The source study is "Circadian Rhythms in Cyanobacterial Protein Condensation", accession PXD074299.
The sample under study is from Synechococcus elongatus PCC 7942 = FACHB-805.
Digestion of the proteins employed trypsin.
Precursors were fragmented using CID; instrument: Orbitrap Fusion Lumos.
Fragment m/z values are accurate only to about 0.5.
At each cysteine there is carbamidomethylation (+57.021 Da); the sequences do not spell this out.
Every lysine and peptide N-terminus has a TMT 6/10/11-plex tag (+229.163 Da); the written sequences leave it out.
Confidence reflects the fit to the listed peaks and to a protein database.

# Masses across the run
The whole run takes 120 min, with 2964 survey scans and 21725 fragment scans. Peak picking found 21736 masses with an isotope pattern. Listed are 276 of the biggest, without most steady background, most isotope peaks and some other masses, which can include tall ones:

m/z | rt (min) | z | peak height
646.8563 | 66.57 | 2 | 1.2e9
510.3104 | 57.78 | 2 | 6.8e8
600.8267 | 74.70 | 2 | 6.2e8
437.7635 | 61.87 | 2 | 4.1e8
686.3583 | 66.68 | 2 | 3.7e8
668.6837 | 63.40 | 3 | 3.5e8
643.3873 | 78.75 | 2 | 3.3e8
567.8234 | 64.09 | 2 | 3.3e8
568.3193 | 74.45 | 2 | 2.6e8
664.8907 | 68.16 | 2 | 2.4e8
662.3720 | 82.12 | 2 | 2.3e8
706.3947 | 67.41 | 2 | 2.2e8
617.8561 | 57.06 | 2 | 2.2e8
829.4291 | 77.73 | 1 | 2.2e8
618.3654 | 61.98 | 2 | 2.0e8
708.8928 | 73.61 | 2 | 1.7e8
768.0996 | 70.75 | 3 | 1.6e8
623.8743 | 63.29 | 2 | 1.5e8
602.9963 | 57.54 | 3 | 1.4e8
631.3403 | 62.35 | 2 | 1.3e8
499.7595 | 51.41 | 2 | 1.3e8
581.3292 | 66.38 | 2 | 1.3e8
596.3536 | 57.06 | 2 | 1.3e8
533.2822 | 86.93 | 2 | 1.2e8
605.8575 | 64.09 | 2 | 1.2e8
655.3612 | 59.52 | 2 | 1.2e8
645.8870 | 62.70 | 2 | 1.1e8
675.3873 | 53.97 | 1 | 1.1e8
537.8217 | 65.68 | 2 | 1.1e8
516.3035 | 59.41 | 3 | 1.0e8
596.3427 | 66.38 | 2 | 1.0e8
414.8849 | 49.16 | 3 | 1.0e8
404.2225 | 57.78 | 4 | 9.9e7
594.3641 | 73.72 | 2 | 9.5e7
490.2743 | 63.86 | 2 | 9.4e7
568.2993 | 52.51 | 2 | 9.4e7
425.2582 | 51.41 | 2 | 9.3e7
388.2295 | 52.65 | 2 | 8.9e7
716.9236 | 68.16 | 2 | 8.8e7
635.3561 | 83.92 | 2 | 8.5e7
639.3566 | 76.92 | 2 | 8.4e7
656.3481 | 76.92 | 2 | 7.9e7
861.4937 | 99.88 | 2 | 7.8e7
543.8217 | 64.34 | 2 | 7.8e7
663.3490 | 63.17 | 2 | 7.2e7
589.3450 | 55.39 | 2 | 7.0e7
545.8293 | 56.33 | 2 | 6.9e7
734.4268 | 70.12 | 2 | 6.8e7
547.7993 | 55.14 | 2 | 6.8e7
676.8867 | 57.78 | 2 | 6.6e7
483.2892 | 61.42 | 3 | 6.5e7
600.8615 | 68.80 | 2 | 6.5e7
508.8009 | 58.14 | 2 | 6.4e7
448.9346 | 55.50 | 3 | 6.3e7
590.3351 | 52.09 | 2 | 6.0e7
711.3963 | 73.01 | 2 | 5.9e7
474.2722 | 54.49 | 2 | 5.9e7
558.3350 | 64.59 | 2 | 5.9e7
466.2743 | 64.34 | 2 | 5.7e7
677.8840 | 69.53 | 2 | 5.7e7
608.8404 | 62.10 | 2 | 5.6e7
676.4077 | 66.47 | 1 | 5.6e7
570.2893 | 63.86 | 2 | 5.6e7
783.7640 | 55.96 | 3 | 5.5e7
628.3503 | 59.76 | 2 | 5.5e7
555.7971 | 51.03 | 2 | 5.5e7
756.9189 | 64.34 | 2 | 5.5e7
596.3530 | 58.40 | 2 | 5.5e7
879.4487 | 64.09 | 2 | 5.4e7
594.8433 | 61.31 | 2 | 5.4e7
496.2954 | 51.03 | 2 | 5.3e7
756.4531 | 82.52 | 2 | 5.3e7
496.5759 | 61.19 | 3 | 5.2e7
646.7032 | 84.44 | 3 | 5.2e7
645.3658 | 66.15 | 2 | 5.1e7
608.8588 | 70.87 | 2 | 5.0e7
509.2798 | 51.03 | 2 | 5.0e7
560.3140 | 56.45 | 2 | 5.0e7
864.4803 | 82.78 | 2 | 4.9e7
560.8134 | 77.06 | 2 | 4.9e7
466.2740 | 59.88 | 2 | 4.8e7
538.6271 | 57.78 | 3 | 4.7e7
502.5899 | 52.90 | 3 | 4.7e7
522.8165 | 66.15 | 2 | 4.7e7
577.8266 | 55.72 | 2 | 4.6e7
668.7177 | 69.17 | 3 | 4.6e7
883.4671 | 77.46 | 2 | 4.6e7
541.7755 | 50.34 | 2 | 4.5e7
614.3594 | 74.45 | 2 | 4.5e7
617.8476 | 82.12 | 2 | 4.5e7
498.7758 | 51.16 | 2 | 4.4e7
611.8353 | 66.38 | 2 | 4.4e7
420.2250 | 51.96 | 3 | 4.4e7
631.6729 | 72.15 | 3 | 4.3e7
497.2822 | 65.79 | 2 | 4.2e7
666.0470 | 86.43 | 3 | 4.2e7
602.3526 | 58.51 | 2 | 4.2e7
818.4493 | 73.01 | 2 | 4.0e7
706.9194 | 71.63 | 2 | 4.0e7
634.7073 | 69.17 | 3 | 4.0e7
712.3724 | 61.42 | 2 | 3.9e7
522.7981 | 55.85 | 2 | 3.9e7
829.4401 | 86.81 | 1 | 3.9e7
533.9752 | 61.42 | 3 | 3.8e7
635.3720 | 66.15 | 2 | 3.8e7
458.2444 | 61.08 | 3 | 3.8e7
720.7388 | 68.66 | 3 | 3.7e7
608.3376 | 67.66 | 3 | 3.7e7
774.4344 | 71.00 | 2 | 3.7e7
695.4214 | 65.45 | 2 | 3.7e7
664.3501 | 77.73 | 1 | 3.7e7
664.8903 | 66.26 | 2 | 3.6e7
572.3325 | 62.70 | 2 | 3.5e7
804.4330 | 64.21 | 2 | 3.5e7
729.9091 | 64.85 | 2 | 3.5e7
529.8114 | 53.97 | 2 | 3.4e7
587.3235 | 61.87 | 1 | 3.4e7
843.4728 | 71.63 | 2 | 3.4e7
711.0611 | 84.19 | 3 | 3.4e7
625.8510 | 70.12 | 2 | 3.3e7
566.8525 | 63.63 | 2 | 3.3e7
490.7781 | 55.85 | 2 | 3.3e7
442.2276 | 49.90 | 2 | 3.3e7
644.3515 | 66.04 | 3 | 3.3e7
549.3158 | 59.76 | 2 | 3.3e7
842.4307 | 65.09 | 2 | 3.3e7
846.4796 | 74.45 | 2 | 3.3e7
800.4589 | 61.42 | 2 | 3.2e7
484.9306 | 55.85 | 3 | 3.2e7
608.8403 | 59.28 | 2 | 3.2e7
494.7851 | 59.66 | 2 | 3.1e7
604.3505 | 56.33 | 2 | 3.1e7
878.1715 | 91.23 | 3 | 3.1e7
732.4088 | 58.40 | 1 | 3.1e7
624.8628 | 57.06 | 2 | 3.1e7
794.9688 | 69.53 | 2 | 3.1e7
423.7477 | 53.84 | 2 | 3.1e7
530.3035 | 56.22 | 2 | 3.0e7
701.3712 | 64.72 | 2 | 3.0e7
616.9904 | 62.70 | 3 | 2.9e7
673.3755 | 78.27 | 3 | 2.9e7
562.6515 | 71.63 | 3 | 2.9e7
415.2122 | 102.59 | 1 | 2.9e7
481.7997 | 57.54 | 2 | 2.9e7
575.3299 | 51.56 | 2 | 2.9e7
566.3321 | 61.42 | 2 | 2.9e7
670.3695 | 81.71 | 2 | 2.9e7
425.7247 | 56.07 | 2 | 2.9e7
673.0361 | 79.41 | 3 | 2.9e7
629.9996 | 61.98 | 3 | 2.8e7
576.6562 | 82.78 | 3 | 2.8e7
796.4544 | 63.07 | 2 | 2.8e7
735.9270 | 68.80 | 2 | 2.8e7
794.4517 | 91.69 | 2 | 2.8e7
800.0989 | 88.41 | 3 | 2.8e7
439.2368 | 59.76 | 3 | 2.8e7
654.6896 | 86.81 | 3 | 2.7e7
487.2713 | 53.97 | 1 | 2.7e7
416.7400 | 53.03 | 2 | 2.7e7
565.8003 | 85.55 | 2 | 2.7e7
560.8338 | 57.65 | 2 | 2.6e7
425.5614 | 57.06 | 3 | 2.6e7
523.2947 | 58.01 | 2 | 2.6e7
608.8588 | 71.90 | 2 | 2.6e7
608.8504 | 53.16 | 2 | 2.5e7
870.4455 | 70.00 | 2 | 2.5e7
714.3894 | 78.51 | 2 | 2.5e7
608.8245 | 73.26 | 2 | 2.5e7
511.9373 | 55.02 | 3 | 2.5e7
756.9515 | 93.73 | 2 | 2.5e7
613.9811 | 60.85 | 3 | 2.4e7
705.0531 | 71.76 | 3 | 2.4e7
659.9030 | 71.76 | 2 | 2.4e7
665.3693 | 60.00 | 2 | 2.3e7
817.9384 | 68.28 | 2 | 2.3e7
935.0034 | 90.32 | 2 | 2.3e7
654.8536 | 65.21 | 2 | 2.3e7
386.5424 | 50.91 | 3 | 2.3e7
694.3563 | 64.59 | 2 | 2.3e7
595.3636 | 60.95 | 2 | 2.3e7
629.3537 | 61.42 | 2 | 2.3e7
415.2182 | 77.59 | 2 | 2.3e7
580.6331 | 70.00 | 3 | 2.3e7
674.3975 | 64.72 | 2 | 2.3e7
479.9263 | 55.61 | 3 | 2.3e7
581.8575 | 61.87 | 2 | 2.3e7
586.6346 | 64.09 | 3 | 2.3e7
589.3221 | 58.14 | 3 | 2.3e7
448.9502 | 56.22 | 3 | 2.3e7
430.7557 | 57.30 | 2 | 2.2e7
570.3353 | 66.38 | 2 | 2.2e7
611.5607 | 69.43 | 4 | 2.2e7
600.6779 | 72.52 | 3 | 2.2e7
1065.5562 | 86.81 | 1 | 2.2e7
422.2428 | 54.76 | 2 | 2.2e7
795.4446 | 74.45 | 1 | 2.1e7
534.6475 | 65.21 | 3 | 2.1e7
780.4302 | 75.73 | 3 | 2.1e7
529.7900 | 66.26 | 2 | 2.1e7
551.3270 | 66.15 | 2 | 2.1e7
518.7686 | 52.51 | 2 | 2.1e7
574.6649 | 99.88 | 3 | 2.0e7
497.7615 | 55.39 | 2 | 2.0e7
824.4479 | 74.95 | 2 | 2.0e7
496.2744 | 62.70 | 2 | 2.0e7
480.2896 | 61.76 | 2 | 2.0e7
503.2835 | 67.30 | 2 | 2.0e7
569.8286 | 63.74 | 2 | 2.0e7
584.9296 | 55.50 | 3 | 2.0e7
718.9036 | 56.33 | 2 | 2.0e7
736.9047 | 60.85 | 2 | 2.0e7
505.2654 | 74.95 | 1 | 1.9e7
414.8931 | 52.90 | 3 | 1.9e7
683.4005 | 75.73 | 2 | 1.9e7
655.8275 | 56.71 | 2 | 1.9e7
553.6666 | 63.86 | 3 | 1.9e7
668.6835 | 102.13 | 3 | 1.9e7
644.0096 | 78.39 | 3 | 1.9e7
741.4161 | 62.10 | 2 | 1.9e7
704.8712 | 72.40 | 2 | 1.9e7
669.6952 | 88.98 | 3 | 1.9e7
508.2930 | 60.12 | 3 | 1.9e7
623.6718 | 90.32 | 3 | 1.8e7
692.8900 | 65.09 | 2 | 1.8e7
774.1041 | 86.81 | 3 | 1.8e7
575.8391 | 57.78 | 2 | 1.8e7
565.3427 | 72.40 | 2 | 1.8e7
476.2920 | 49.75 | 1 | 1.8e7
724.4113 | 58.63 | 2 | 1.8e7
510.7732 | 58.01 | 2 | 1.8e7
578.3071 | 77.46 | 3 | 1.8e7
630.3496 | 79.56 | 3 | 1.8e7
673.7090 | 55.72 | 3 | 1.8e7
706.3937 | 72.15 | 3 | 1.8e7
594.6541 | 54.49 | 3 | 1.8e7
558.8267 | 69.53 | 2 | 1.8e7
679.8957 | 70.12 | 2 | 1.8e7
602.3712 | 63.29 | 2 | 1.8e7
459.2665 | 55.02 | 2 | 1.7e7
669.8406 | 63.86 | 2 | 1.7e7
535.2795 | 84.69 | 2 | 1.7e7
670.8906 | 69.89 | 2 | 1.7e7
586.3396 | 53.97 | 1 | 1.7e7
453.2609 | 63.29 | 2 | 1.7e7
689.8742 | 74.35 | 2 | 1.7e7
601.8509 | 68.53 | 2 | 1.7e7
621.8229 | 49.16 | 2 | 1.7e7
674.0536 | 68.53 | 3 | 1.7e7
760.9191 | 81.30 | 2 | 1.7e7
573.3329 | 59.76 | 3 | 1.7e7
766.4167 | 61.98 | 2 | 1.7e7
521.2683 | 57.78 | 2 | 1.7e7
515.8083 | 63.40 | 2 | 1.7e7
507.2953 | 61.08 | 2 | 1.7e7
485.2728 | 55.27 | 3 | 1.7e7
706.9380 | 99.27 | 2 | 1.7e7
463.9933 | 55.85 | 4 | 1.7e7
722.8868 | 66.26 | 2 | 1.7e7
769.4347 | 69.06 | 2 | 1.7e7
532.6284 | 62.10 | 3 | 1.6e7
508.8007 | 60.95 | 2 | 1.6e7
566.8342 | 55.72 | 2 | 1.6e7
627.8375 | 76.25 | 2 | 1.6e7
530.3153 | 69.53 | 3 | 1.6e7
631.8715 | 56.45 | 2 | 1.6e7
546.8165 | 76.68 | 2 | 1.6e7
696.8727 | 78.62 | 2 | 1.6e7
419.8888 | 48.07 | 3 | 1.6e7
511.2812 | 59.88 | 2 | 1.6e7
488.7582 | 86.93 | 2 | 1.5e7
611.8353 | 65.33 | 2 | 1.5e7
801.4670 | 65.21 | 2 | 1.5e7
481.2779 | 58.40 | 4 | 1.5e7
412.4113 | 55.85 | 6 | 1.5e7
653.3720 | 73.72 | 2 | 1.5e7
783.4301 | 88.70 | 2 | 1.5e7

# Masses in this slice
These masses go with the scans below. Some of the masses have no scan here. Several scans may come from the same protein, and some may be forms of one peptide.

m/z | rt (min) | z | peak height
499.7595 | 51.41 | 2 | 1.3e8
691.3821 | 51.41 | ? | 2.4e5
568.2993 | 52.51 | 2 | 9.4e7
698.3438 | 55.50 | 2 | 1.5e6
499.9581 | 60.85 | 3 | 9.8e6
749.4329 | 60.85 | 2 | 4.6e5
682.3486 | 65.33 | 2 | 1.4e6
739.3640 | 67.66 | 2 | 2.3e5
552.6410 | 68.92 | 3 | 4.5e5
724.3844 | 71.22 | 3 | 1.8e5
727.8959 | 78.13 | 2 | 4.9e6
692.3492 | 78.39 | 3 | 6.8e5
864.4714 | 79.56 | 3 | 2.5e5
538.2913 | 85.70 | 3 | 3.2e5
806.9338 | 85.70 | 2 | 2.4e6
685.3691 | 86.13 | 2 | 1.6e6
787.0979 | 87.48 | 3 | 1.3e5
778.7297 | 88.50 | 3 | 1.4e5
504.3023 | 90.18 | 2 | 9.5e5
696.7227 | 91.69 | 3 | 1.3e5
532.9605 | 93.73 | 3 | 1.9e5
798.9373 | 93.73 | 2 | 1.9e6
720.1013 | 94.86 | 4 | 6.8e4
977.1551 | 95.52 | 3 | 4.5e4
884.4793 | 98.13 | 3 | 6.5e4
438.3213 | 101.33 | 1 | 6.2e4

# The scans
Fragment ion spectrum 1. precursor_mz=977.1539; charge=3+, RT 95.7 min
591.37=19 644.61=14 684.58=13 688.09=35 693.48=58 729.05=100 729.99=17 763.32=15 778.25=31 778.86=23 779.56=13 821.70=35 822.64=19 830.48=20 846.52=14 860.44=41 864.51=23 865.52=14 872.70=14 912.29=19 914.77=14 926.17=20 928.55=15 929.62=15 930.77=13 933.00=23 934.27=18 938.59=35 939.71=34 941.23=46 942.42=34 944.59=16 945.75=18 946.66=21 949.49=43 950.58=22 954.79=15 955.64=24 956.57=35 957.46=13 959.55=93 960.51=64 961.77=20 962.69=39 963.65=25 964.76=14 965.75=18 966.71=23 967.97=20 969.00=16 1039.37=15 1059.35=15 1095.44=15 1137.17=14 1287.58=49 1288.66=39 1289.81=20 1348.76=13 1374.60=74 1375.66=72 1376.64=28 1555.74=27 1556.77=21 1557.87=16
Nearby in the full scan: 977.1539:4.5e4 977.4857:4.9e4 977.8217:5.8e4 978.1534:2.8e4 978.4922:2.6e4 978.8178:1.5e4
Peptide call: TM[Oxidation]LSFITCDAAVSPQLWQEMLSR
Confidence: 90%
Next best: nothing close
Source protein: Arginine biosynthesis bifunctional protein ArgJ (argJ, Q5MZY1)
Annotated peaks:
m/z 763.32: y_6
m/z 949.49: y_7
m/z 1287.58: y_10
m/z 1374.60: y_11
m/z 688.09: y_11 2+
m/z 591.37: b_3
m/z 938.59: b_6
m/z 1039.37: b_7
m/z 729.05: b_11 2+
m/z 1555.74: b_12
m/z 778.25: b_12 2+
m/z 821.70: b_13 2+
m/z 950.58: y_7 isotope
m/z 1288.66: y_10 isotope
m/z 1375.66: y_11 isotope
m/z 1556.77: b_12 isotope

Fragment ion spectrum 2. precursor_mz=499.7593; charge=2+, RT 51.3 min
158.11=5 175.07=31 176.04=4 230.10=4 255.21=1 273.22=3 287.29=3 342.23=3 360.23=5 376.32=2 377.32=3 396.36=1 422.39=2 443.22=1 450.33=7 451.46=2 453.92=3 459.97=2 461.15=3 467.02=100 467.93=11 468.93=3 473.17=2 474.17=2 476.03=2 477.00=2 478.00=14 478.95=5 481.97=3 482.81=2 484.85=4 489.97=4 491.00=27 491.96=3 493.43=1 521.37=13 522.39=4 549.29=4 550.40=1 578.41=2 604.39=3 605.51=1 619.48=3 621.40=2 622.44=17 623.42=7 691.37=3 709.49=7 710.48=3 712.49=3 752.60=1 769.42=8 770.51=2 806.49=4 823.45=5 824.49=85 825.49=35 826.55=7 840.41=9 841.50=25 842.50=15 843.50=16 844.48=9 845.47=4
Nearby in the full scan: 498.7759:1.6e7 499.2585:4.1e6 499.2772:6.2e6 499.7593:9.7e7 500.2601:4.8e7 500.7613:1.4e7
Peptide call: GYATSDR
Confidence: 99%
Next best: nothing close
Source protein: Phycobilisome rod linker polypeptide (Synpcc7942_1050, Q31PD9)
Annotated peaks:
m/z 175.07: y_1
m/z 377.32: y_3
m/z 549.29: y_5
m/z 712.49: y_6
m/z 287.29: b_1
m/z 450.33: b_2
m/z 521.37: b_3
m/z 622.44: b_4
m/z 709.49: b_5
m/z 824.49: b_6
m/z 158.11: y_1-NH3
m/z 273.22: y_2-NH3
m/z 360.23: y_3-NH3
m/z 604.39: b_4-H2O
m/z 691.37: b_5-H2O
m/z 806.49: b_6-H2O
m/z 422.39: a_2
m/z 491.00: prec-H2O 2+
m/z 451.46: b_2 isotope
m/z 522.39: b_3 isotope
m/z 550.40: y_5 isotope
m/z 605.51: b_4-H2O isotope
m/z 623.42: b_4 isotope
m/z 710.48: b_5 isotope
m/z 825.49: b_6 isotope

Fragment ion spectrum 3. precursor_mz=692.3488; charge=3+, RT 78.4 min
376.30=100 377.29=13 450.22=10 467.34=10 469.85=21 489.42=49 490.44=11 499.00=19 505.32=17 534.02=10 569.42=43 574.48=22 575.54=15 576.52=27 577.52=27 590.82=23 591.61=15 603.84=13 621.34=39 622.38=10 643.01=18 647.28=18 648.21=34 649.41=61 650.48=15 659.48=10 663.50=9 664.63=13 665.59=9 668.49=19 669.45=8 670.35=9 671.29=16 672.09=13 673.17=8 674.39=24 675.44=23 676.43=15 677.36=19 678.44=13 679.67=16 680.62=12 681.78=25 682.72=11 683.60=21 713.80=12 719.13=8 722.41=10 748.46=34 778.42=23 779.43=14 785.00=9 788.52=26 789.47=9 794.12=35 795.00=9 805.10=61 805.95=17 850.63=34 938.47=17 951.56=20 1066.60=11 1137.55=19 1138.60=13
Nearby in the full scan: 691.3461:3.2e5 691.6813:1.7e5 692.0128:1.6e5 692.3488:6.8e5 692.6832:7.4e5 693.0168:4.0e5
Peptide call: SAWLTYDACECLK
Confidence: 99%
Next best: nothing close
Source protein: S-formylglutathione hydrolase (Synpcc7942_0458, Q31R29)
Annotated peaks:
m/z 376.30: y_1
m/z 489.42: y_2
m/z 649.41: y_3
m/z 778.42: y_4
m/z 938.47: y_5
m/z 505.32: y_6 2+
m/z 788.52: b_5
m/z 951.56: b_6
m/z 1066.60: b_7
m/z 534.02: b_7 2+
m/z 1137.55: b_8
m/z 569.42: b_8 2+
m/z 713.80: b_10 2+
m/z 794.12: b_11 2+
m/z 850.63: b_12 2+
m/z 785.00: b_11-H2O 2+
m/z 659.48: a_4
m/z 377.29: y_1 isotope
m/z 490.44: y_2 isotope
m/z 650.48: y_3 isotope
m/z 779.43: y_4 isotope
m/z 789.47: b_5 isotope
m/z 1138.60: b_8 isotope

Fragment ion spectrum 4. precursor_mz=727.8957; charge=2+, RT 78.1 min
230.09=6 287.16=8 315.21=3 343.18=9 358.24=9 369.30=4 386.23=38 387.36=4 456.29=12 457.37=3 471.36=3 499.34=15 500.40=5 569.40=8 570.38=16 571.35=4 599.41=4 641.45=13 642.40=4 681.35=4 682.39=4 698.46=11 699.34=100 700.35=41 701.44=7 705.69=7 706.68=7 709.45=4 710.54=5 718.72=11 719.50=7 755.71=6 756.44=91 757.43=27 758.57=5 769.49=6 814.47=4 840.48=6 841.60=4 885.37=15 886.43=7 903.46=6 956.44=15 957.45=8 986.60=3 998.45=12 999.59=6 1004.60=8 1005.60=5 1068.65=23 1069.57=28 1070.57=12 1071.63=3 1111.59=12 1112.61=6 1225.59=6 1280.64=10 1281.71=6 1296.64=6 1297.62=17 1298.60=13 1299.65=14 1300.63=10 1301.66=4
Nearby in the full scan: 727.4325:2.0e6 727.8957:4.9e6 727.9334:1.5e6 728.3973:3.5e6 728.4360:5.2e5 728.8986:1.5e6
Peptide call: GVIAADFTFER
Confidence: 99%
Next best: nothing close
Source protein: Phosphoglucomutase (Synpcc7942_1268, Q31NS1)
Annotated peaks:
m/z 699.34: y_5
m/z 814.47: y_6
m/z 885.37: y_7
m/z 956.44: y_8
m/z 1069.57: y_9
m/z 287.16: b_1
m/z 386.23: b_2
m/z 499.34: b_3
m/z 570.38: b_4
m/z 641.45: b_5
m/z 756.44: b_6
m/z 903.46: b_7
m/z 1004.60: b_8
m/z 1280.64: b_10
m/z 681.35: y_5-H2O
m/z 682.39: y_5-NH3
m/z 986.60: b_8-H2O
m/z 358.24: a_2
m/z 471.36: a_3
m/z 718.72: prec-H2O 2+
m/z 387.36: b_2 isotope
m/z 500.40: b_3 isotope
m/z 571.35: b_4 isotope
m/z 642.40: b_5 isotope
m/z 700.35: y_5 isotope
m/z 757.43: b_6 isotope
m/z 886.43: y_7 isotope
m/z 957.45: y_8 isotope
m/z 1005.60: b_8 isotope
m/z 1070.57: y_9 isotope
m/z 1281.71: b_10 isotope

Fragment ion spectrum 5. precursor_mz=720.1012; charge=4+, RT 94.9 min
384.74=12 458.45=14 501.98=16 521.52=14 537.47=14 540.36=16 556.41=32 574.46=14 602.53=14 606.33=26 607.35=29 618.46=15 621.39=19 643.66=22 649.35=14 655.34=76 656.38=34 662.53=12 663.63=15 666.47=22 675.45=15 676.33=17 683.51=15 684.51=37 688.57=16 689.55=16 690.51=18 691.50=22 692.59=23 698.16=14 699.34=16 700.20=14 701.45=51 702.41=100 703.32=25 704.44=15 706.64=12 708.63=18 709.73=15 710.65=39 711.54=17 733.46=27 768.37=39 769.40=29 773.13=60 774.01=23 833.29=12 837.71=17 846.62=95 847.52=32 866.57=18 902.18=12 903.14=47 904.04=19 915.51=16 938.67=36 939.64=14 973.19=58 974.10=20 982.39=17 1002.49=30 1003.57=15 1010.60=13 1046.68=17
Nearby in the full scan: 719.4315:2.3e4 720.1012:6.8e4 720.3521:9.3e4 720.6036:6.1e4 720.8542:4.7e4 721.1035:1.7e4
Peptide call: YQPDYNHSYFFIASFIDDHLR
Confidence: 99%
Next best: nothing close
Source protein: S-formylglutathione hydrolase (Synpcc7942_0458, Q31R29)
Annotated peaks:
m/z 540.36: y_4
m/z 655.34: y_5
m/z 768.37: y_6
m/z 915.51: y_7
m/z 458.45: y_7 2+
m/z 1002.49: y_8
m/z 537.47: y_9 2+
m/z 618.46: b_3
m/z 733.46: b_4
m/z 1010.60: b_6
m/z 574.46: b_7 2+
m/z 699.34: b_9 2+
m/z 773.13: b_10 2+
m/z 846.62: b_11 2+
m/z 903.14: b_12 2+
m/z 938.67: b_13 2+
m/z 973.19: b_14-H2O 2+
m/z 656.38: y_5 isotope
m/z 1003.57: y_8 isotope

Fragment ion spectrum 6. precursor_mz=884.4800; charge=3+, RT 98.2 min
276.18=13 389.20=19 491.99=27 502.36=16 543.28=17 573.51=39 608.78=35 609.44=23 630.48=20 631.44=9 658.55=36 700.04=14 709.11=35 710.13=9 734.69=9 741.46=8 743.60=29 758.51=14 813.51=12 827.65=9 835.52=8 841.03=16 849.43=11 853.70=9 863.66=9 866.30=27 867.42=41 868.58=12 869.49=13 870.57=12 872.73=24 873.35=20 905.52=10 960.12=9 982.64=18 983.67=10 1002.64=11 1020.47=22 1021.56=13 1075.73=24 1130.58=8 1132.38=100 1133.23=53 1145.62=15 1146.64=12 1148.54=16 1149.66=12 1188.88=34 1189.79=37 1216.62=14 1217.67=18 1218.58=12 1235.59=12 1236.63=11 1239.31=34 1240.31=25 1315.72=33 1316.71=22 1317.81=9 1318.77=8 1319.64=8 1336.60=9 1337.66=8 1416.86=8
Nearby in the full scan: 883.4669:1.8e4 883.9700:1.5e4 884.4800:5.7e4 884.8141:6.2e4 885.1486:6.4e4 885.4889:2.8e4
Peptide call: ALEPTQLYAVTSQDFQQLLTR
Confidence: 99%
Next best: nothing close
Source protein: Uncharacterized protein SEM0036 (SEM0036, Q8GJK5)
Annotated peaks:
m/z 276.18: y_2
m/z 389.20: y_3
m/z 502.36: y_4
m/z 630.48: y_5
m/z 758.51: y_6
m/z 905.52: y_7
m/z 1020.47: y_8
m/z 1148.54: y_9
m/z 1235.59: y_10
m/z 1336.60: y_11
m/z 835.52: y_14 2+
m/z 543.28: b_3
m/z 741.46: b_5
m/z 869.49: b_6
m/z 982.64: b_7
m/z 1145.62: b_8
m/z 573.51: b_8 2+
m/z 1216.62: b_9
m/z 608.78: b_9 2+
m/z 1315.72: b_10
m/z 658.55: b_10 2+
m/z 1416.86: b_11
m/z 709.11: b_11 2+
m/z 1075.73: b_17 2+
m/z 1132.38: b_18 2+
m/z 1188.88: b_19 2+
m/z 1239.31: b_20 2+
m/z 1130.58: y_9-H2O
m/z 700.04: b_11-H2O 2+
m/z 743.60: b_12-H2O 2+
m/z 631.44: y_5 isotope
m/z 983.67: b_7 isotope
m/z 1021.56: y_8 isotope
m/z 1146.64: b_8 isotope
m/z 1149.66: y_9 isotope
m/z 1236.63: y_10 isotope
m/z 1316.71: b_10 isotope
m/z 1337.66: y_11 isotope

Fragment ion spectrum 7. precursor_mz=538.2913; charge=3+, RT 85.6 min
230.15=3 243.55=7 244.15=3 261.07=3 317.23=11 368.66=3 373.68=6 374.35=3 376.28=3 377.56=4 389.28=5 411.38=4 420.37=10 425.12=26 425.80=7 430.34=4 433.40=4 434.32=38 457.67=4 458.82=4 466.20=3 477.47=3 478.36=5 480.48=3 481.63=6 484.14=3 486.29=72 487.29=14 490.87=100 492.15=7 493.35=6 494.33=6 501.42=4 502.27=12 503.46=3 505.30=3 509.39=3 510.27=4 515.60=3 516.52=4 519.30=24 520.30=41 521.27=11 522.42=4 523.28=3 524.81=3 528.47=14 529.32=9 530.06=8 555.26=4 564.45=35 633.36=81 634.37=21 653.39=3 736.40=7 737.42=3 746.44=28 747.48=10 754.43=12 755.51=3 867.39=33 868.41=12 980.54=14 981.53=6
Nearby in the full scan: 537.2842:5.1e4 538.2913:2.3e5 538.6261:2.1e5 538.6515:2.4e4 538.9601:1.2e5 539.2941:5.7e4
Peptide call: M[Oxidation]FETILFPVDR
Confidence: 99%
Next best: nothing close
Source protein: UspA domain-containing protein (Synpcc7942_1115, Q31P74)
Annotated peaks:
m/z 389.28: y_3
m/z 486.29: y_4
m/z 633.36: y_5
m/z 317.23: y_5 2+
m/z 746.44: y_6
m/z 430.34: y_7 2+
m/z 754.43: b_4
m/z 867.39: b_5
m/z 434.32: b_5 2+
m/z 980.54: b_6
m/z 490.87: b_6 2+
m/z 564.45: b_7 2+
m/z 736.40: b_4-H2O
m/z 487.29: y_4 isotope
m/z 634.37: y_5 isotope
m/z 737.42: b_4-H2O isotope
m/z 747.48: y_6 isotope
m/z 755.51: b_4 isotope
m/z 868.41: b_5 isotope
m/z 981.53: b_6 isotope

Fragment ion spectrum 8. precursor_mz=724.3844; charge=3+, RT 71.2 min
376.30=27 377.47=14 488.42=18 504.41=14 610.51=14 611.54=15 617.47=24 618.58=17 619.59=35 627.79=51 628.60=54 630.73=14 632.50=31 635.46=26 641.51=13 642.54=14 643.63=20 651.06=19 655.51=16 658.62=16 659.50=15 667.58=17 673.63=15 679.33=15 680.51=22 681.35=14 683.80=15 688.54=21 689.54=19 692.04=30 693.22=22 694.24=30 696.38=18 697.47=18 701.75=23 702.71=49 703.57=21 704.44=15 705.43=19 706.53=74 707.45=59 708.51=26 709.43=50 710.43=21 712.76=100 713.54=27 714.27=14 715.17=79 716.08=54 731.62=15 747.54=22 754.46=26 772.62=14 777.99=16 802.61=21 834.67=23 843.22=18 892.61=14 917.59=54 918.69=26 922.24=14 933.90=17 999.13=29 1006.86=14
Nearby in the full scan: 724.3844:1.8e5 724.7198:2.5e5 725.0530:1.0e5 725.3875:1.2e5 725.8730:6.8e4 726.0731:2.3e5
Peptide call: VGVFVADGSNNQHESLLR
Confidence: 99%
Next best: nothing close
Source protein: Uncharacterized protein SEM0036 (SEM0036, Q8GJK5)
Annotated peaks:
m/z 488.42: y_4
m/z 617.47: y_5
m/z 754.46: y_6
m/z 627.79: y_11 2+
m/z 922.24: y_17 2+
m/z 632.50: b_4
m/z 731.62: b_5
m/z 802.61: b_6
m/z 917.59: b_7
m/z 709.43: b_12 2+
m/z 777.99: b_13 2+
m/z 999.13: b_17 2+
m/z 918.69: b_7 isotope

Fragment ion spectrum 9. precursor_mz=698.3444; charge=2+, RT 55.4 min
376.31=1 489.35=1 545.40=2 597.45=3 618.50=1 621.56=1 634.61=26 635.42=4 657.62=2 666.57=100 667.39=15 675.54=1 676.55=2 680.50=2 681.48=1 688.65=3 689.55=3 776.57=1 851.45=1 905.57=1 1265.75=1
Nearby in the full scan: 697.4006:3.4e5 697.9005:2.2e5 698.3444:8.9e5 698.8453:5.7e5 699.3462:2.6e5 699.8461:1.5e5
Peptide call: M[Oxidation]M[Oxidation]TPELQER
Confidence: 60%
Next best: nothing close
Source protein: Glutaredoxin (Synpcc7942_1145, Q31P44), if the peptide is right
Annotated peaks:
m/z 851.45: b_5
m/z 597.45: a_3
m/z 689.55: prec-H2O 2+

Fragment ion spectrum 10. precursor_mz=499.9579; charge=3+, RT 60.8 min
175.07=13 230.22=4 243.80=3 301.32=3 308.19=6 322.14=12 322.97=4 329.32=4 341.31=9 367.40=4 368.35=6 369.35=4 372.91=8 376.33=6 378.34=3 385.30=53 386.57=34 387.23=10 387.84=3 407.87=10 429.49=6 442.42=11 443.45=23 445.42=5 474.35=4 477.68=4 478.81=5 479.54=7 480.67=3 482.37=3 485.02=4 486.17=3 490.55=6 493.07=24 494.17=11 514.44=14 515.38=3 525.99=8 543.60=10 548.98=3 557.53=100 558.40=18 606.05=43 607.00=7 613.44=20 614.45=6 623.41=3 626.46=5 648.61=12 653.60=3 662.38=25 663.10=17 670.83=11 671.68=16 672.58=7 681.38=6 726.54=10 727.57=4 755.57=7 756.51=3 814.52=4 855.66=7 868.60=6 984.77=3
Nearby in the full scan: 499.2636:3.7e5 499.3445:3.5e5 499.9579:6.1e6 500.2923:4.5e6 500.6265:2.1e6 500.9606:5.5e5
Peptide call: RQEELVEPLR
Confidence: 99%
Next best: nothing close
Source protein: PRC-barrel domain-containing protein (Synpcc7942_2044, Q31LJ5)
Annotated peaks:
m/z 175.07: y_1
m/z 385.30: y_3
m/z 613.44: y_5
m/z 726.54: y_6
m/z 855.66: y_7
m/z 322.14: b_3 2+
m/z 443.45: b_5 2+
m/z 557.53: b_7 2+
m/z 606.05: b_8 2+
m/z 662.38: b_9 2+
m/z 368.35: y_3-NH3
m/z 626.46: b_3-NH3
m/z 755.57: b_4-NH3
m/z 386.57: b_4 2+ or b_1
m/z 493.07: b_6 2+ or y_8 2+
m/z 514.44: b_2 or y_4
m/z 614.45: y_5 isotope
m/z 727.57: y_6 isotope
m/z 756.51: b_4-NH3 isotope

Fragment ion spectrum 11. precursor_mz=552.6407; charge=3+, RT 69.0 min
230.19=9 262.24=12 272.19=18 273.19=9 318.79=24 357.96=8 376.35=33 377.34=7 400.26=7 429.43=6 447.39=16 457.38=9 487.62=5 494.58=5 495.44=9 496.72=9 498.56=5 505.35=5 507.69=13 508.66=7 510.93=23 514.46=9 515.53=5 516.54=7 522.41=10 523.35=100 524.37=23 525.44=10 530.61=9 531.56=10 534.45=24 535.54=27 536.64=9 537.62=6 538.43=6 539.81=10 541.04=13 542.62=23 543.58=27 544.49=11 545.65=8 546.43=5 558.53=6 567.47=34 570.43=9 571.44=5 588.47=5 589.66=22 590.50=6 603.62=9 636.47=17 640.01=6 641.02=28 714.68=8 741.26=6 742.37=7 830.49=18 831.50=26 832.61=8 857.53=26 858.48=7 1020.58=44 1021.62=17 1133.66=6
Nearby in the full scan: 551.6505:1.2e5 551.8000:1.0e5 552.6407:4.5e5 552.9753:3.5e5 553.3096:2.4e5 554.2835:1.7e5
Peptide call: QVLGN[Deamidated]DYIM[Oxidation]K
Confidence: 90%
Next best: nothing close
Source protein: Phycobilisome rod linker polypeptide (Synpcc7942_1050, Q31PD9)
Annotated peaks:
m/z 376.35: y_1
m/z 523.35: y_2
m/z 262.24: y_2 2+
m/z 636.47: y_3
m/z 318.79: y_3 2+
m/z 400.26: y_4 2+
m/z 457.38: b_2
m/z 570.43: b_3
m/z 742.37: b_5
m/z 857.53: b_6
m/z 1020.58: b_7
m/z 510.93: b_7 2+
m/z 1133.66: b_8
m/z 567.47: b_8 2+
m/z 505.35: y_2-H2O
m/z 558.53: b_8-H2O 2+
m/z 641.02: b_9 2+ or y_9-H2O 2+
m/z 377.34: y_1 isotope
m/z 524.37: y_2 isotope
m/z 858.48: b_6 isotope
m/z 1021.62: b_7 isotope

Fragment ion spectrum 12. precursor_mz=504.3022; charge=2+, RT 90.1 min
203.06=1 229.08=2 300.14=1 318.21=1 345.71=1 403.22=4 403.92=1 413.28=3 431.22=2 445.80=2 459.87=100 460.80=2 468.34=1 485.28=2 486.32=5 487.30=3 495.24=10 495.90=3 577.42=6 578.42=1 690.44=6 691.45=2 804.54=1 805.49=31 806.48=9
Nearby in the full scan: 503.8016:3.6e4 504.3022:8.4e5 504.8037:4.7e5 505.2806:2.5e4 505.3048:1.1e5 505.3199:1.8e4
Peptide call: YALLDLA
Confidence: 98%
Next best: nothing close
Source protein: D-alanyl-D-alanine dipeptidase (dpdX, Q8GAA2)
Annotated peaks:
m/z 318.21: y_3
m/z 431.22: y_4
m/z 577.42: b_3
m/z 690.44: b_4
m/z 805.49: b_5
m/z 413.28: y_4-H2O
m/z 495.24: prec-H2O 2+
m/z 578.42: b_3 isotope
m/z 691.45: b_4 isotope
m/z 806.48: b_5 isotope

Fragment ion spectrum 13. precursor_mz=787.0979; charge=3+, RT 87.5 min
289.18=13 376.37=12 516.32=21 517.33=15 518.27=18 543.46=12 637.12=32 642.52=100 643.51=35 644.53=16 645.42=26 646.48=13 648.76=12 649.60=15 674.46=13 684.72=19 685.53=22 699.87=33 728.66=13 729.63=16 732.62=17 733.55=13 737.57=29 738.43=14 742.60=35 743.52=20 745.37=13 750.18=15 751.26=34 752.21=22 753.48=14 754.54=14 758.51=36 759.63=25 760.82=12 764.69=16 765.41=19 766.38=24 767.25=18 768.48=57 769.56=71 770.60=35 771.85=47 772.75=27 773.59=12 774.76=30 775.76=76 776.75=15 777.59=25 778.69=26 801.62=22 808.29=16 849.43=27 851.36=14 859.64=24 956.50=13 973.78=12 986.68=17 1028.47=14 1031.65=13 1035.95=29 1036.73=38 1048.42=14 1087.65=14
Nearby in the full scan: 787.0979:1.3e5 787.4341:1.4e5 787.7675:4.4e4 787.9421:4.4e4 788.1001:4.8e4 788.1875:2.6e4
Peptide call: SLLVPYEQLNNTLQQ[Deamidated]VNR
Confidence: 60%
Next best: SLLVPYEQLNNTLQ[Deamidated]QVNR, 20%; SLLVPYEQLNNTLQQVN[Deamidated]R, 15%
Source protein: Phycobilisome rod linker polypeptide (Synpcc7942_1050, Q31PD9)
Annotated peaks, assuming the first:
m/z 289.18: y_2
m/z 645.42: y_5
m/z 758.51: y_6
m/z 973.78: y_8
m/z 1087.65: y_9
m/z 729.63: y_12 2+
m/z 543.46: b_3
m/z 642.52: b_4
m/z 1031.65: b_7
m/z 637.12: b_9 2+
m/z 751.26: b_11 2+
m/z 801.62: b_12 2+
m/z 986.68: b_15 2+
m/z 859.64: y_7 or y_14 2+
m/z 956.50: y_8-NH3 or y_16-H2O 2+
m/z 643.51: b_4 isotope
m/z 646.48: y_5 isotope

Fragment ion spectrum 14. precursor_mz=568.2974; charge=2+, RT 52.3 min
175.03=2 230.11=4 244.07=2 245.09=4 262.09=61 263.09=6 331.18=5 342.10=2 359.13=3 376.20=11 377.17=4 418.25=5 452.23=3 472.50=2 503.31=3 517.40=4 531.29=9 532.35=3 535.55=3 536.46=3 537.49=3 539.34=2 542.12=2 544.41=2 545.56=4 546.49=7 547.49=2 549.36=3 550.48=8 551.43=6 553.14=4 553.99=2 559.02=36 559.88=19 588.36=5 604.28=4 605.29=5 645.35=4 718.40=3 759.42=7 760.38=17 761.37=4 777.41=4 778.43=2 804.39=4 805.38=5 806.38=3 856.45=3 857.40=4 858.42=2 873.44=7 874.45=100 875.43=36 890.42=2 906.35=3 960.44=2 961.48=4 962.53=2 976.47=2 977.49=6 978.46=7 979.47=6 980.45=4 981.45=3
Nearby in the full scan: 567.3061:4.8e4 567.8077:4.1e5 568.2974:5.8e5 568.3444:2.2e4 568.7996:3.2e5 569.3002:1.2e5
Peptide call: TSLGGNN[Deamidated]SR
Confidence: 98%
Next best: nothing close
Source protein: Phycobilisome rod linker polypeptide (Synpcc7942_1050, Q31PD9)
Annotated peaks:
m/z 175.03: y_1
m/z 262.09: y_2
m/z 377.17: y_3
m/z 605.29: y_6
m/z 718.40: y_7
m/z 805.38: y_8
m/z 331.18: b_1
m/z 418.25: b_2
m/z 531.29: b_3
m/z 588.36: b_4
m/z 645.35: b_5
m/z 759.42: b_6
m/z 874.45: b_7
m/z 961.48: b_8
m/z 245.09: y_2-NH3
m/z 359.13: y_3-H2O
m/z 856.45: b_7-H2O
m/z 857.40: b_7-NH3
m/z 503.31: a_3
m/z 559.02: prec-H2O 2+
m/z 532.35: b_3 isotope
m/z 806.38: y_8 isotope
m/z 858.42: b_7-NH3 isotope
m/z 875.43: b_7 isotope
m/z 962.53: b_8 isotope

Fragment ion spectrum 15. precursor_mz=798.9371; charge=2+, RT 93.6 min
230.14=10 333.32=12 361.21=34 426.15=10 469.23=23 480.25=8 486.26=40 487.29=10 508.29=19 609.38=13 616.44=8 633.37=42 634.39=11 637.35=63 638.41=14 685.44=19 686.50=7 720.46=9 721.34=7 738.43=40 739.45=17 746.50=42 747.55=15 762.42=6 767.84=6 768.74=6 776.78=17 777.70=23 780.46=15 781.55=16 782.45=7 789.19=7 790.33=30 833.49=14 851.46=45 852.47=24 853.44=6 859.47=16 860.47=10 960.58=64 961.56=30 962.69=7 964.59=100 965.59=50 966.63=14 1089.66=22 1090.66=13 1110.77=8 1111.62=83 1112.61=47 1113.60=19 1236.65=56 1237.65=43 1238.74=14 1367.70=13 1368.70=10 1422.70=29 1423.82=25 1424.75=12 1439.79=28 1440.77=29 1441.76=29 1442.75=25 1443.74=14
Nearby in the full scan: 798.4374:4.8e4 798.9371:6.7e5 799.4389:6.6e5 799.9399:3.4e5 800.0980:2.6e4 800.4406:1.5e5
Compared with scan 7, the neutral mass is about 15.99 Da lighter. The peaks in common include that scan's y_4, y_5 and y_6. Moved by the same mass: scan 7's b_4 to 738.43, b_5 to 851.46, b_6 to 964.59.
Peptide call: MFETILFPVDR
Confidence: 99%
Next best: nothing close
Source protein: UspA domain-containing protein (Synpcc7942_1115, Q31P74)
Annotated peaks:
m/z 486.26: y_4
m/z 633.37: y_5
m/z 746.50: y_6
m/z 859.47: y_7
m/z 960.58: y_8
m/z 1089.66: y_9
m/z 1236.65: y_10
m/z 361.21: b_1
m/z 508.29: b_2
m/z 637.35: b_3
m/z 738.43: b_4
m/z 851.46: b_5
m/z 964.59: b_6
m/z 1111.62: b_7
m/z 1422.70: b_10
m/z 469.23: y_4-NH3
m/z 616.44: y_5-NH3
m/z 720.46: b_4-H2O
m/z 833.49: b_5-H2O
m/z 333.32: a_1
m/z 480.25: a_2
m/z 609.38: a_3
m/z 790.33: prec-H2O 2+
m/z 487.29: y_4 isotope
m/z 634.39: y_5 isotope
m/z 638.41: b_3 isotope
m/z 739.45: b_4 isotope
m/z 747.55: y_6 isotope
m/z 852.47: b_5 isotope
m/z 860.47: y_7 isotope
m/z 961.56: y_8 isotope
m/z 965.59: b_6 isotope
m/z 1090.66: y_9 isotope
m/z 1112.61: b_7 isotope
m/z 1237.65: y_10 isotope
m/z 1423.82: b_10 isotope

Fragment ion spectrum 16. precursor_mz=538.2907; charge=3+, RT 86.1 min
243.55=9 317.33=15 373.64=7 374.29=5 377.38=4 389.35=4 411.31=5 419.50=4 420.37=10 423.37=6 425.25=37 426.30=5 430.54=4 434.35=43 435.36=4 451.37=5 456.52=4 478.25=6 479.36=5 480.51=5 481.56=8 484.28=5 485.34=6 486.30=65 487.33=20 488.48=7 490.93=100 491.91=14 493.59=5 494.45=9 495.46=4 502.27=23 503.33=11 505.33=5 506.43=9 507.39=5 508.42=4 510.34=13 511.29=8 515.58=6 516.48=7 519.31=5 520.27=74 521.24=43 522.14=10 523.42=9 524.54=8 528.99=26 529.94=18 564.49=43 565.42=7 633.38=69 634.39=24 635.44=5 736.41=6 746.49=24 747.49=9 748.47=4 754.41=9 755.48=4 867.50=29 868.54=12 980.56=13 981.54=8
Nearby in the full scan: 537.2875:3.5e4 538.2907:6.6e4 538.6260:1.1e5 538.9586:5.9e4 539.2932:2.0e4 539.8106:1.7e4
The same precursor as scan 7 and at about the same time. Shared peaks include scan 7's b_6 2+, b_7 2+, y_3, y_4, y_5, y_5 2+, y_6 and y_7 2+.
Peptide call: M[Oxidation]FETILFPVDR
Confidence: 99%
Next best: nothing close
Source protein: UspA domain-containing protein (Synpcc7942_1115, Q31P74)
Annotated peaks:
m/z 389.35: y_3
m/z 486.30: y_4
m/z 633.38: y_5
m/z 317.33: y_5 2+
m/z 746.49: y_6
m/z 430.54: y_7 2+
m/z 377.38: b_1
m/z 754.41: b_4
m/z 867.50: b_5
m/z 434.35: b_5 2+
m/z 980.56: b_6
m/z 490.93: b_6 2+
m/z 564.49: b_7 2+
m/z 736.41: b_4-H2O
m/z 425.25: b_5-H2O 2+
m/z 487.33: y_4 isotope
m/z 634.39: y_5 isotope
m/z 747.49: y_6 isotope
m/z 755.48: b_4 isotope
m/z 868.54: b_5 isotope
m/z 981.54: b_6 isotope

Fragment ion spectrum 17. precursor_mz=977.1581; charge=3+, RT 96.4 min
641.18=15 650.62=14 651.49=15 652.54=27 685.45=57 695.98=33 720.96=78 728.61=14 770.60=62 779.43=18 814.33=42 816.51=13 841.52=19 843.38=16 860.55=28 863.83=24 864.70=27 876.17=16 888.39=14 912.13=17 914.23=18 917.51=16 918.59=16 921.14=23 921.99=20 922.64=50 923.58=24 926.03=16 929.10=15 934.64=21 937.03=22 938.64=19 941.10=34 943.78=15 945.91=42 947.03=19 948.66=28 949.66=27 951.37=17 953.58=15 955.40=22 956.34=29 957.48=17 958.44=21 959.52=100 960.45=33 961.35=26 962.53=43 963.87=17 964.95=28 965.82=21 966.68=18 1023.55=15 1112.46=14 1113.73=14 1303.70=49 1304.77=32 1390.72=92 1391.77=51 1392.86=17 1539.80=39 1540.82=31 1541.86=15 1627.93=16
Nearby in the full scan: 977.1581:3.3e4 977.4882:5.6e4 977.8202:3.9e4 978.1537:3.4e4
Peptide call: TMLSFITCDAAVSPQLWQEM[Oxidation]LSR
Confidence: 80%
Next best: nothing close
Source protein: Arginine biosynthesis bifunctional protein ArgJ (argJ, Q5MZY1), if the peptide is right
Annotated peaks:
m/z 651.49: y_5
m/z 779.43: y_6
m/z 1303.70: y_10
m/z 652.54: y_10 2+
m/z 1390.72: y_11
m/z 695.98: y_11 2+
m/z 816.51: y_14 2+
m/z 922.64: b_6
m/z 1023.55: b_7
m/z 720.96: b_11 2+
m/z 1539.80: b_12
m/z 770.60: b_12 2+
m/z 814.33: b_13 2+
m/z 917.51: b_15-H2O 2+
m/z 923.58: b_6 isotope
m/z 1304.77: y_10 isotope
m/z 1391.77: y_11 isotope
m/z 1540.82: b_12 isotope

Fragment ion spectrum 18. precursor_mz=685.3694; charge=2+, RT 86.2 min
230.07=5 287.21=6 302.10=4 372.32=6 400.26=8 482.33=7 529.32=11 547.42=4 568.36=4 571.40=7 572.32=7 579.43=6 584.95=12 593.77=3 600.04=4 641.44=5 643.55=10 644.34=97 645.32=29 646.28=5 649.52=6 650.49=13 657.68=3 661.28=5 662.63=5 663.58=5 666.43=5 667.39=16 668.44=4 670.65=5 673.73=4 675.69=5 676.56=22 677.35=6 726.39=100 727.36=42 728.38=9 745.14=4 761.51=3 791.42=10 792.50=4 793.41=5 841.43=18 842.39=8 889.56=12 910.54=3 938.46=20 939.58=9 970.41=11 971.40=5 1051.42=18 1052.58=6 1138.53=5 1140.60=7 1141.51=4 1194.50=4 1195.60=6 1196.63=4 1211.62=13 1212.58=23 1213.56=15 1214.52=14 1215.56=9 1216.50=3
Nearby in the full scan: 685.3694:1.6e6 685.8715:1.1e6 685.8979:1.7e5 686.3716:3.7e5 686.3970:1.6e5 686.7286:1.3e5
Peptide call: GIEDFFLSGR
Confidence: 99%
Next best: nothing close
Source protein: Sodium:proline symporter (Synpcc7942_1755, Q31MD4)
Annotated peaks:
m/z 579.43: y_5
m/z 726.39: y_6
m/z 841.43: y_7
m/z 970.41: y_8
m/z 287.21: b_1
m/z 400.26: b_2
m/z 529.32: b_3
m/z 644.34: b_4
m/z 791.42: b_5
m/z 938.46: b_6
m/z 1051.42: b_7
m/z 1138.53: b_8
m/z 1195.60: b_9
m/z 302.10: y_3-NH3
m/z 372.32: a_2
m/z 676.56: prec-H2O 2+
m/z 645.32: b_4 isotope
m/z 727.36: y_6 isotope
m/z 792.50: b_5 isotope
m/z 842.39: y_7 isotope
m/z 939.58: b_6 isotope
m/z 971.40: y_8 isotope
m/z 1052.58: b_7 isotope
m/z 1196.63: b_9 isotope

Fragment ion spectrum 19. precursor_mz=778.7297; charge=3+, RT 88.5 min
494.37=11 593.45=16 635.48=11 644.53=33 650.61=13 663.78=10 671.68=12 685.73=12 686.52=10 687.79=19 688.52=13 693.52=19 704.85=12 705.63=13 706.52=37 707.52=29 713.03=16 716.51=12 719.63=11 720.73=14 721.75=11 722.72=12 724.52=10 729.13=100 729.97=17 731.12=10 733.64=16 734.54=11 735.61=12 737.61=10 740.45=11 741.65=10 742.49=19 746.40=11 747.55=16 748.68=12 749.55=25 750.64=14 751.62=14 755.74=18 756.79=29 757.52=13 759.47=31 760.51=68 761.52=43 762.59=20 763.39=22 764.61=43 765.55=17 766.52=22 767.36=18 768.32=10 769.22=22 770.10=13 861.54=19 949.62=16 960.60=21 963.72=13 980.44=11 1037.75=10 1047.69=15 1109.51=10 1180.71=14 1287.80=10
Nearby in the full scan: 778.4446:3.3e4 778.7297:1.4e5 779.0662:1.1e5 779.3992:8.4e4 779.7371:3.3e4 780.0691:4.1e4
Against scan 1, the neutral mass is about 595.27 Da lighter. Recurring here: scan 1's y_6, y_7 and y_10. Moved by the same mass: that scan's b_12 to 960.60 (b_7 here).
Peptide call: ITCDAAVSPQLWQEMLSR
Confidence: 65%
Next best: nothing close
Source protein: Arginine biosynthesis bifunctional protein ArgJ (argJ, Q5MZY1), if the peptide is right
Annotated peaks:
m/z 635.48: y_5
m/z 763.39: y_6
m/z 949.62: y_7
m/z 1287.80: y_10
m/z 644.53: y_10 2+
m/z 737.61: y_12 2+
m/z 719.63: b_4
m/z 861.54: b_6
m/z 960.60: b_7
m/z 1047.69: b_8
m/z 693.52: b_11 2+
m/z 746.40: y_6-NH3

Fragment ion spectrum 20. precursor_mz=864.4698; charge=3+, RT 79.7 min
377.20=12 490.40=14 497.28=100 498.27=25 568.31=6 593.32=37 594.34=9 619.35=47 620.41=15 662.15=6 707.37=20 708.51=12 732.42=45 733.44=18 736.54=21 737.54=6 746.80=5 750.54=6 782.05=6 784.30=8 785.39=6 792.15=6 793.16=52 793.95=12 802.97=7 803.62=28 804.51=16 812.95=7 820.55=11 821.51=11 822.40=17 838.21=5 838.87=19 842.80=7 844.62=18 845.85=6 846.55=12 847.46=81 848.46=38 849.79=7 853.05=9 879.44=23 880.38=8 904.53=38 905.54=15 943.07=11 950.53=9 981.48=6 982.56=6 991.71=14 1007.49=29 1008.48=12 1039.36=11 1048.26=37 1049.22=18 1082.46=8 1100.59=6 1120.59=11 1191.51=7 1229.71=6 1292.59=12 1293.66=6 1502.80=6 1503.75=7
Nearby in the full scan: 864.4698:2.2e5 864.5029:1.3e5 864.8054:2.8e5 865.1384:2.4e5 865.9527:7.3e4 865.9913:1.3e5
Peptide call: YSLPITPVENQLGAGDPLPPQR
Confidence: 99%
Next best: nothing close
Source protein: PRC-barrel domain-containing protein (Synpcc7942_2044, Q31LJ5)
Annotated peaks:
m/z 497.28: y_4
m/z 707.37: y_6
m/z 822.40: y_7
m/z 879.44: y_8
m/z 950.53: y_9
m/z 1007.49: y_10
m/z 1120.59: y_11
m/z 844.62: y_16 2+
m/z 593.32: b_3
m/z 904.53: b_6
m/z 1100.59: b_8
m/z 1229.71: b_9
m/z 736.54: b_11 2+
m/z 793.16: b_12 2+
m/z 991.71: b_17 2+
m/z 1048.26: b_18 2+
m/z 498.27: y_4 isotope
m/z 594.34: b_3 isotope
m/z 708.51: y_6 isotope
m/z 880.38: y_8 isotope
m/z 905.54: b_6 isotope
m/z 1008.48: y_10 isotope

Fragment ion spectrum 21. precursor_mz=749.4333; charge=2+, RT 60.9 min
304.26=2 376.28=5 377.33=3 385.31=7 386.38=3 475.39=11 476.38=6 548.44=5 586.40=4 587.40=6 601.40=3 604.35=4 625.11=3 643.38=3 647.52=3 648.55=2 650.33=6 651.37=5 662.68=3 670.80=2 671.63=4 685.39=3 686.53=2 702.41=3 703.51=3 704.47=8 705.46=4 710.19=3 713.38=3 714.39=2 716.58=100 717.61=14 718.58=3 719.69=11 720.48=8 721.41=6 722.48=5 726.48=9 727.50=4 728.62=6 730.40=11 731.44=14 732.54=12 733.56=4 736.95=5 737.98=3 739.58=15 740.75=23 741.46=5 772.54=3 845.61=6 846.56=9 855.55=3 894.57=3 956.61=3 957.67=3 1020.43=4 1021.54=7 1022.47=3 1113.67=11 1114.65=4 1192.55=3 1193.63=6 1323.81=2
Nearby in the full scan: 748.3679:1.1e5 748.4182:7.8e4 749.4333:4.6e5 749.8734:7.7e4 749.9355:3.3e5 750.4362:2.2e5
Same neutral mass as scan 10, at another charge and at about the same time. Shared peaks include that scan's y_3, y_6 and y_7.
Peptide call: RQEELVEPLR
Confidence: 90%
Next best: nothing close
Source protein: PRC-barrel domain-containing protein (Synpcc7942_2044, Q31LJ5)
Annotated peaks:
m/z 385.31: y_3
m/z 726.48: y_6
m/z 855.55: y_7
m/z 643.38: b_3
m/z 772.54: b_4
m/z 1113.67: b_7
m/z 1323.81: b_9
m/z 1192.55: b_8-H2O
m/z 1193.63: b_8-NH3
m/z 956.61: a_6
m/z 740.75: prec-H2O 2+
m/z 727.50: y_6 isotope
m/z 1114.65: b_7 isotope

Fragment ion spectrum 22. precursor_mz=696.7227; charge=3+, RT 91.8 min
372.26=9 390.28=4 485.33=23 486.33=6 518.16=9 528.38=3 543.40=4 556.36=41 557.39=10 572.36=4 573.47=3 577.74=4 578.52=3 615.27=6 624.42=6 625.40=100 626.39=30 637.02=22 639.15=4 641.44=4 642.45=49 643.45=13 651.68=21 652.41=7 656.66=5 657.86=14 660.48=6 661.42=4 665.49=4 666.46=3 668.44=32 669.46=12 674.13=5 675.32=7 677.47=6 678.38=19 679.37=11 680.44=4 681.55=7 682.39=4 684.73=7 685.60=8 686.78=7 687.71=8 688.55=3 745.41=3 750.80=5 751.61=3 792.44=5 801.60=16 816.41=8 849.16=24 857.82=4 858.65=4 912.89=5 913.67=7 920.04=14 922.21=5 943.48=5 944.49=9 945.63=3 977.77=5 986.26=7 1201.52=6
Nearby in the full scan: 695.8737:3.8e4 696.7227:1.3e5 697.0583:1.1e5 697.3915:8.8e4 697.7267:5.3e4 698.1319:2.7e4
Peptide call: SLLVPYEQLNNTLQQV
Confidence: 60%
Next best: nothing close
Source protein: Phycobilisome rod linker polypeptide (Synpcc7942_1050, Q31PD9), if the peptide is right
Annotated peaks:
m/z 816.41: y_7
m/z 543.40: b_3
m/z 642.45: b_4
m/z 637.02: b_9 2+
m/z 801.60: b_12 2+
m/z 922.21: b_14 2+
m/z 624.42: b_4-H2O
m/z 849.16: b_13-H2O 2+
m/z 643.45: b_4 isotope

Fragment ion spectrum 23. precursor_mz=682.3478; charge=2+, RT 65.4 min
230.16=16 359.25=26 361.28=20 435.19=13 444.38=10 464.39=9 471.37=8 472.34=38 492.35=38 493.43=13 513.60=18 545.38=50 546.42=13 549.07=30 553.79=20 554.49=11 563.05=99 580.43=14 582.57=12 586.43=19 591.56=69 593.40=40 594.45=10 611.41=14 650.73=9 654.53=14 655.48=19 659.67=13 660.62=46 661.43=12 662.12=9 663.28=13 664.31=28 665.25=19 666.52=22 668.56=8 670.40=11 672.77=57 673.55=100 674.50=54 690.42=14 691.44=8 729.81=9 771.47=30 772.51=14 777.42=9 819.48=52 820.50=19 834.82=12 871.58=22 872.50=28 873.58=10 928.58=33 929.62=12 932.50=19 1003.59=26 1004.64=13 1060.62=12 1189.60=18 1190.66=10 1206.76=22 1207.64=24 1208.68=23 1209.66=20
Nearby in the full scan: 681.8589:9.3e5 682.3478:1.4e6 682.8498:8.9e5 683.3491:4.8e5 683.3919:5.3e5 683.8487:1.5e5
Peptide call: MMTPELQER
Confidence: 99%
Next best: nothing close
Source protein: Glutaredoxin (Synpcc7942_1145, Q31P44)
Annotated peaks:
m/z 545.38: y_4
m/z 771.47: y_6
m/z 872.50: y_7
m/z 1003.59: y_8
m/z 361.28: b_1
m/z 492.35: b_2
m/z 593.40: b_3
m/z 690.42: b_4
m/z 819.48: b_5
m/z 932.50: b_6
m/z 1060.62: b_7
m/z 1189.60: b_8
m/z 464.39: a_2
m/z 673.55: prec-H2O 2+
m/z 493.43: b_2 isotope
m/z 546.42: y_4 isotope
m/z 594.45: b_3 isotope
m/z 691.44: b_4 isotope
m/z 772.51: y_6 isotope
m/z 820.50: b_5 isotope
m/z 873.58: y_7 isotope
m/z 1004.64: y_8 isotope
m/z 1190.66: b_8 isotope

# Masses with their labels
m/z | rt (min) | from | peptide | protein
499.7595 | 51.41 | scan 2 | GYATSDR | Phycobilisome rod linker polypeptide (Q31PD9)
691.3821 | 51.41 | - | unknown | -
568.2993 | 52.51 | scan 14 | TSLGGNN[Deamidated]SR | Phycobilisome rod linker polypeptide (Q31PD9)
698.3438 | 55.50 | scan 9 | M[Oxidation]M[Oxidation]TPELQER (uncertain) | Glutaredoxin (Q31P44), if the peptide is right
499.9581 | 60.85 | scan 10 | RQEELVEPLR | PRC-barrel domain-containing protein (Q31LJ5)
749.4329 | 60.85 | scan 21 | RQEELVEPLR | PRC-barrel domain-containing protein (Q31LJ5)
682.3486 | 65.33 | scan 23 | MMTPELQER | Glutaredoxin (Q31P44)
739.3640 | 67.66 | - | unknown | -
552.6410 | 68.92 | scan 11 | QVLGN[Deamidated]DYIM[Oxidation]K | Phycobilisome rod linker polypeptide (Q31PD9)
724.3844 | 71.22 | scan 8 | VGVFVADGSNNQHESLLR | Uncharacterized protein SEM0036 (Q8GJK5)
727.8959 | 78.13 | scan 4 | GVIAADFTFER | Phosphoglucomutase (Q31NS1)
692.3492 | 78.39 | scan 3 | SAWLTYDACECLK | S-formylglutathione hydrolase (Q31R29)
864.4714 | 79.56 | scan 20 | YSLPITPVENQLGAGDPLPPQR | PRC-barrel domain-containing protein (Q31LJ5)
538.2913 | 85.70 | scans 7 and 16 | M[Oxidation]FETILFPVDR | UspA domain-containing protein (Q31P74)
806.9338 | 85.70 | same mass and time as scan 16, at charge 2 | M[Oxidation]FETILFPVDR | UspA domain-containing protein (Q31P74)
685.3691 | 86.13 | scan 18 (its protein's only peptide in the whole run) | GIEDFFLSGR | Sodium:proline symporter (Q31MD4) (rests on one peptide)
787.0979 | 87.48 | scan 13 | SLLVPYEQLNNTLQQ[Deamidated]VNR (site uncertain) | Phycobilisome rod linker polypeptide (Q31PD9)
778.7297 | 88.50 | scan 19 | ITCDAAVSPQLWQEMLSR (uncertain) | argJ, if the peptide is right
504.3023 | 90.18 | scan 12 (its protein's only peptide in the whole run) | YALLDLA | dpdX (rests on one peptide)
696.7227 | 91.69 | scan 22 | SLLVPYEQLNNTLQQV (uncertain) | Phycobilisome rod linker polypeptide (Q31PD9), if the peptide is right
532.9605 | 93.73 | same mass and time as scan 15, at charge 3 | MFETILFPVDR | UspA domain-containing protein (Q31P74)
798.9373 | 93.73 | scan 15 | MFETILFPVDR | UspA domain-containing protein (Q31P74)
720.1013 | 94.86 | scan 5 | YQPDYNHSYFFIASFIDDHLR | S-formylglutathione hydrolase (Q31R29)
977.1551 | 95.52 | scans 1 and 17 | TM[Oxidation]LSFITCDAAVSPQLWQEMLSR | argJ
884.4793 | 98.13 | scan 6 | ALEPTQLYAVTSQDFQQLLTR | Uncharacterized protein SEM0036 (Q8GJK5)
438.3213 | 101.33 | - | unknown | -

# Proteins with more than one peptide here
- Scans 2, 11, 13 and 14: 4 peptides of Phycobilisome rod linker polypeptide (Synpcc7942_1050, Q31PD9). These scans cover residues 42-51, 174-189 and 259-276 of its 289 residues. Scan 22 may belong here too.
- Scans 3 and 5: 2 peptides of S-formylglutathione hydrolase (Synpcc7942_0458, Q31R29). These scans cover residues 195-207 and 250-270 of its 278 residues.
- Scans 6 and 8: 2 peptides of Uncharacterized protein SEM0036 (SEM0036, Q8GJK5). These scans cover residues 83-100 and 125-145 of its 271 residues.
- Scans 10, 20 and 21: 2 peptides of PRC-barrel domain-containing protein (Synpcc7942_2044, Q31LJ5). These scans cover residues 192-213 and 228-237 of its 337 residues.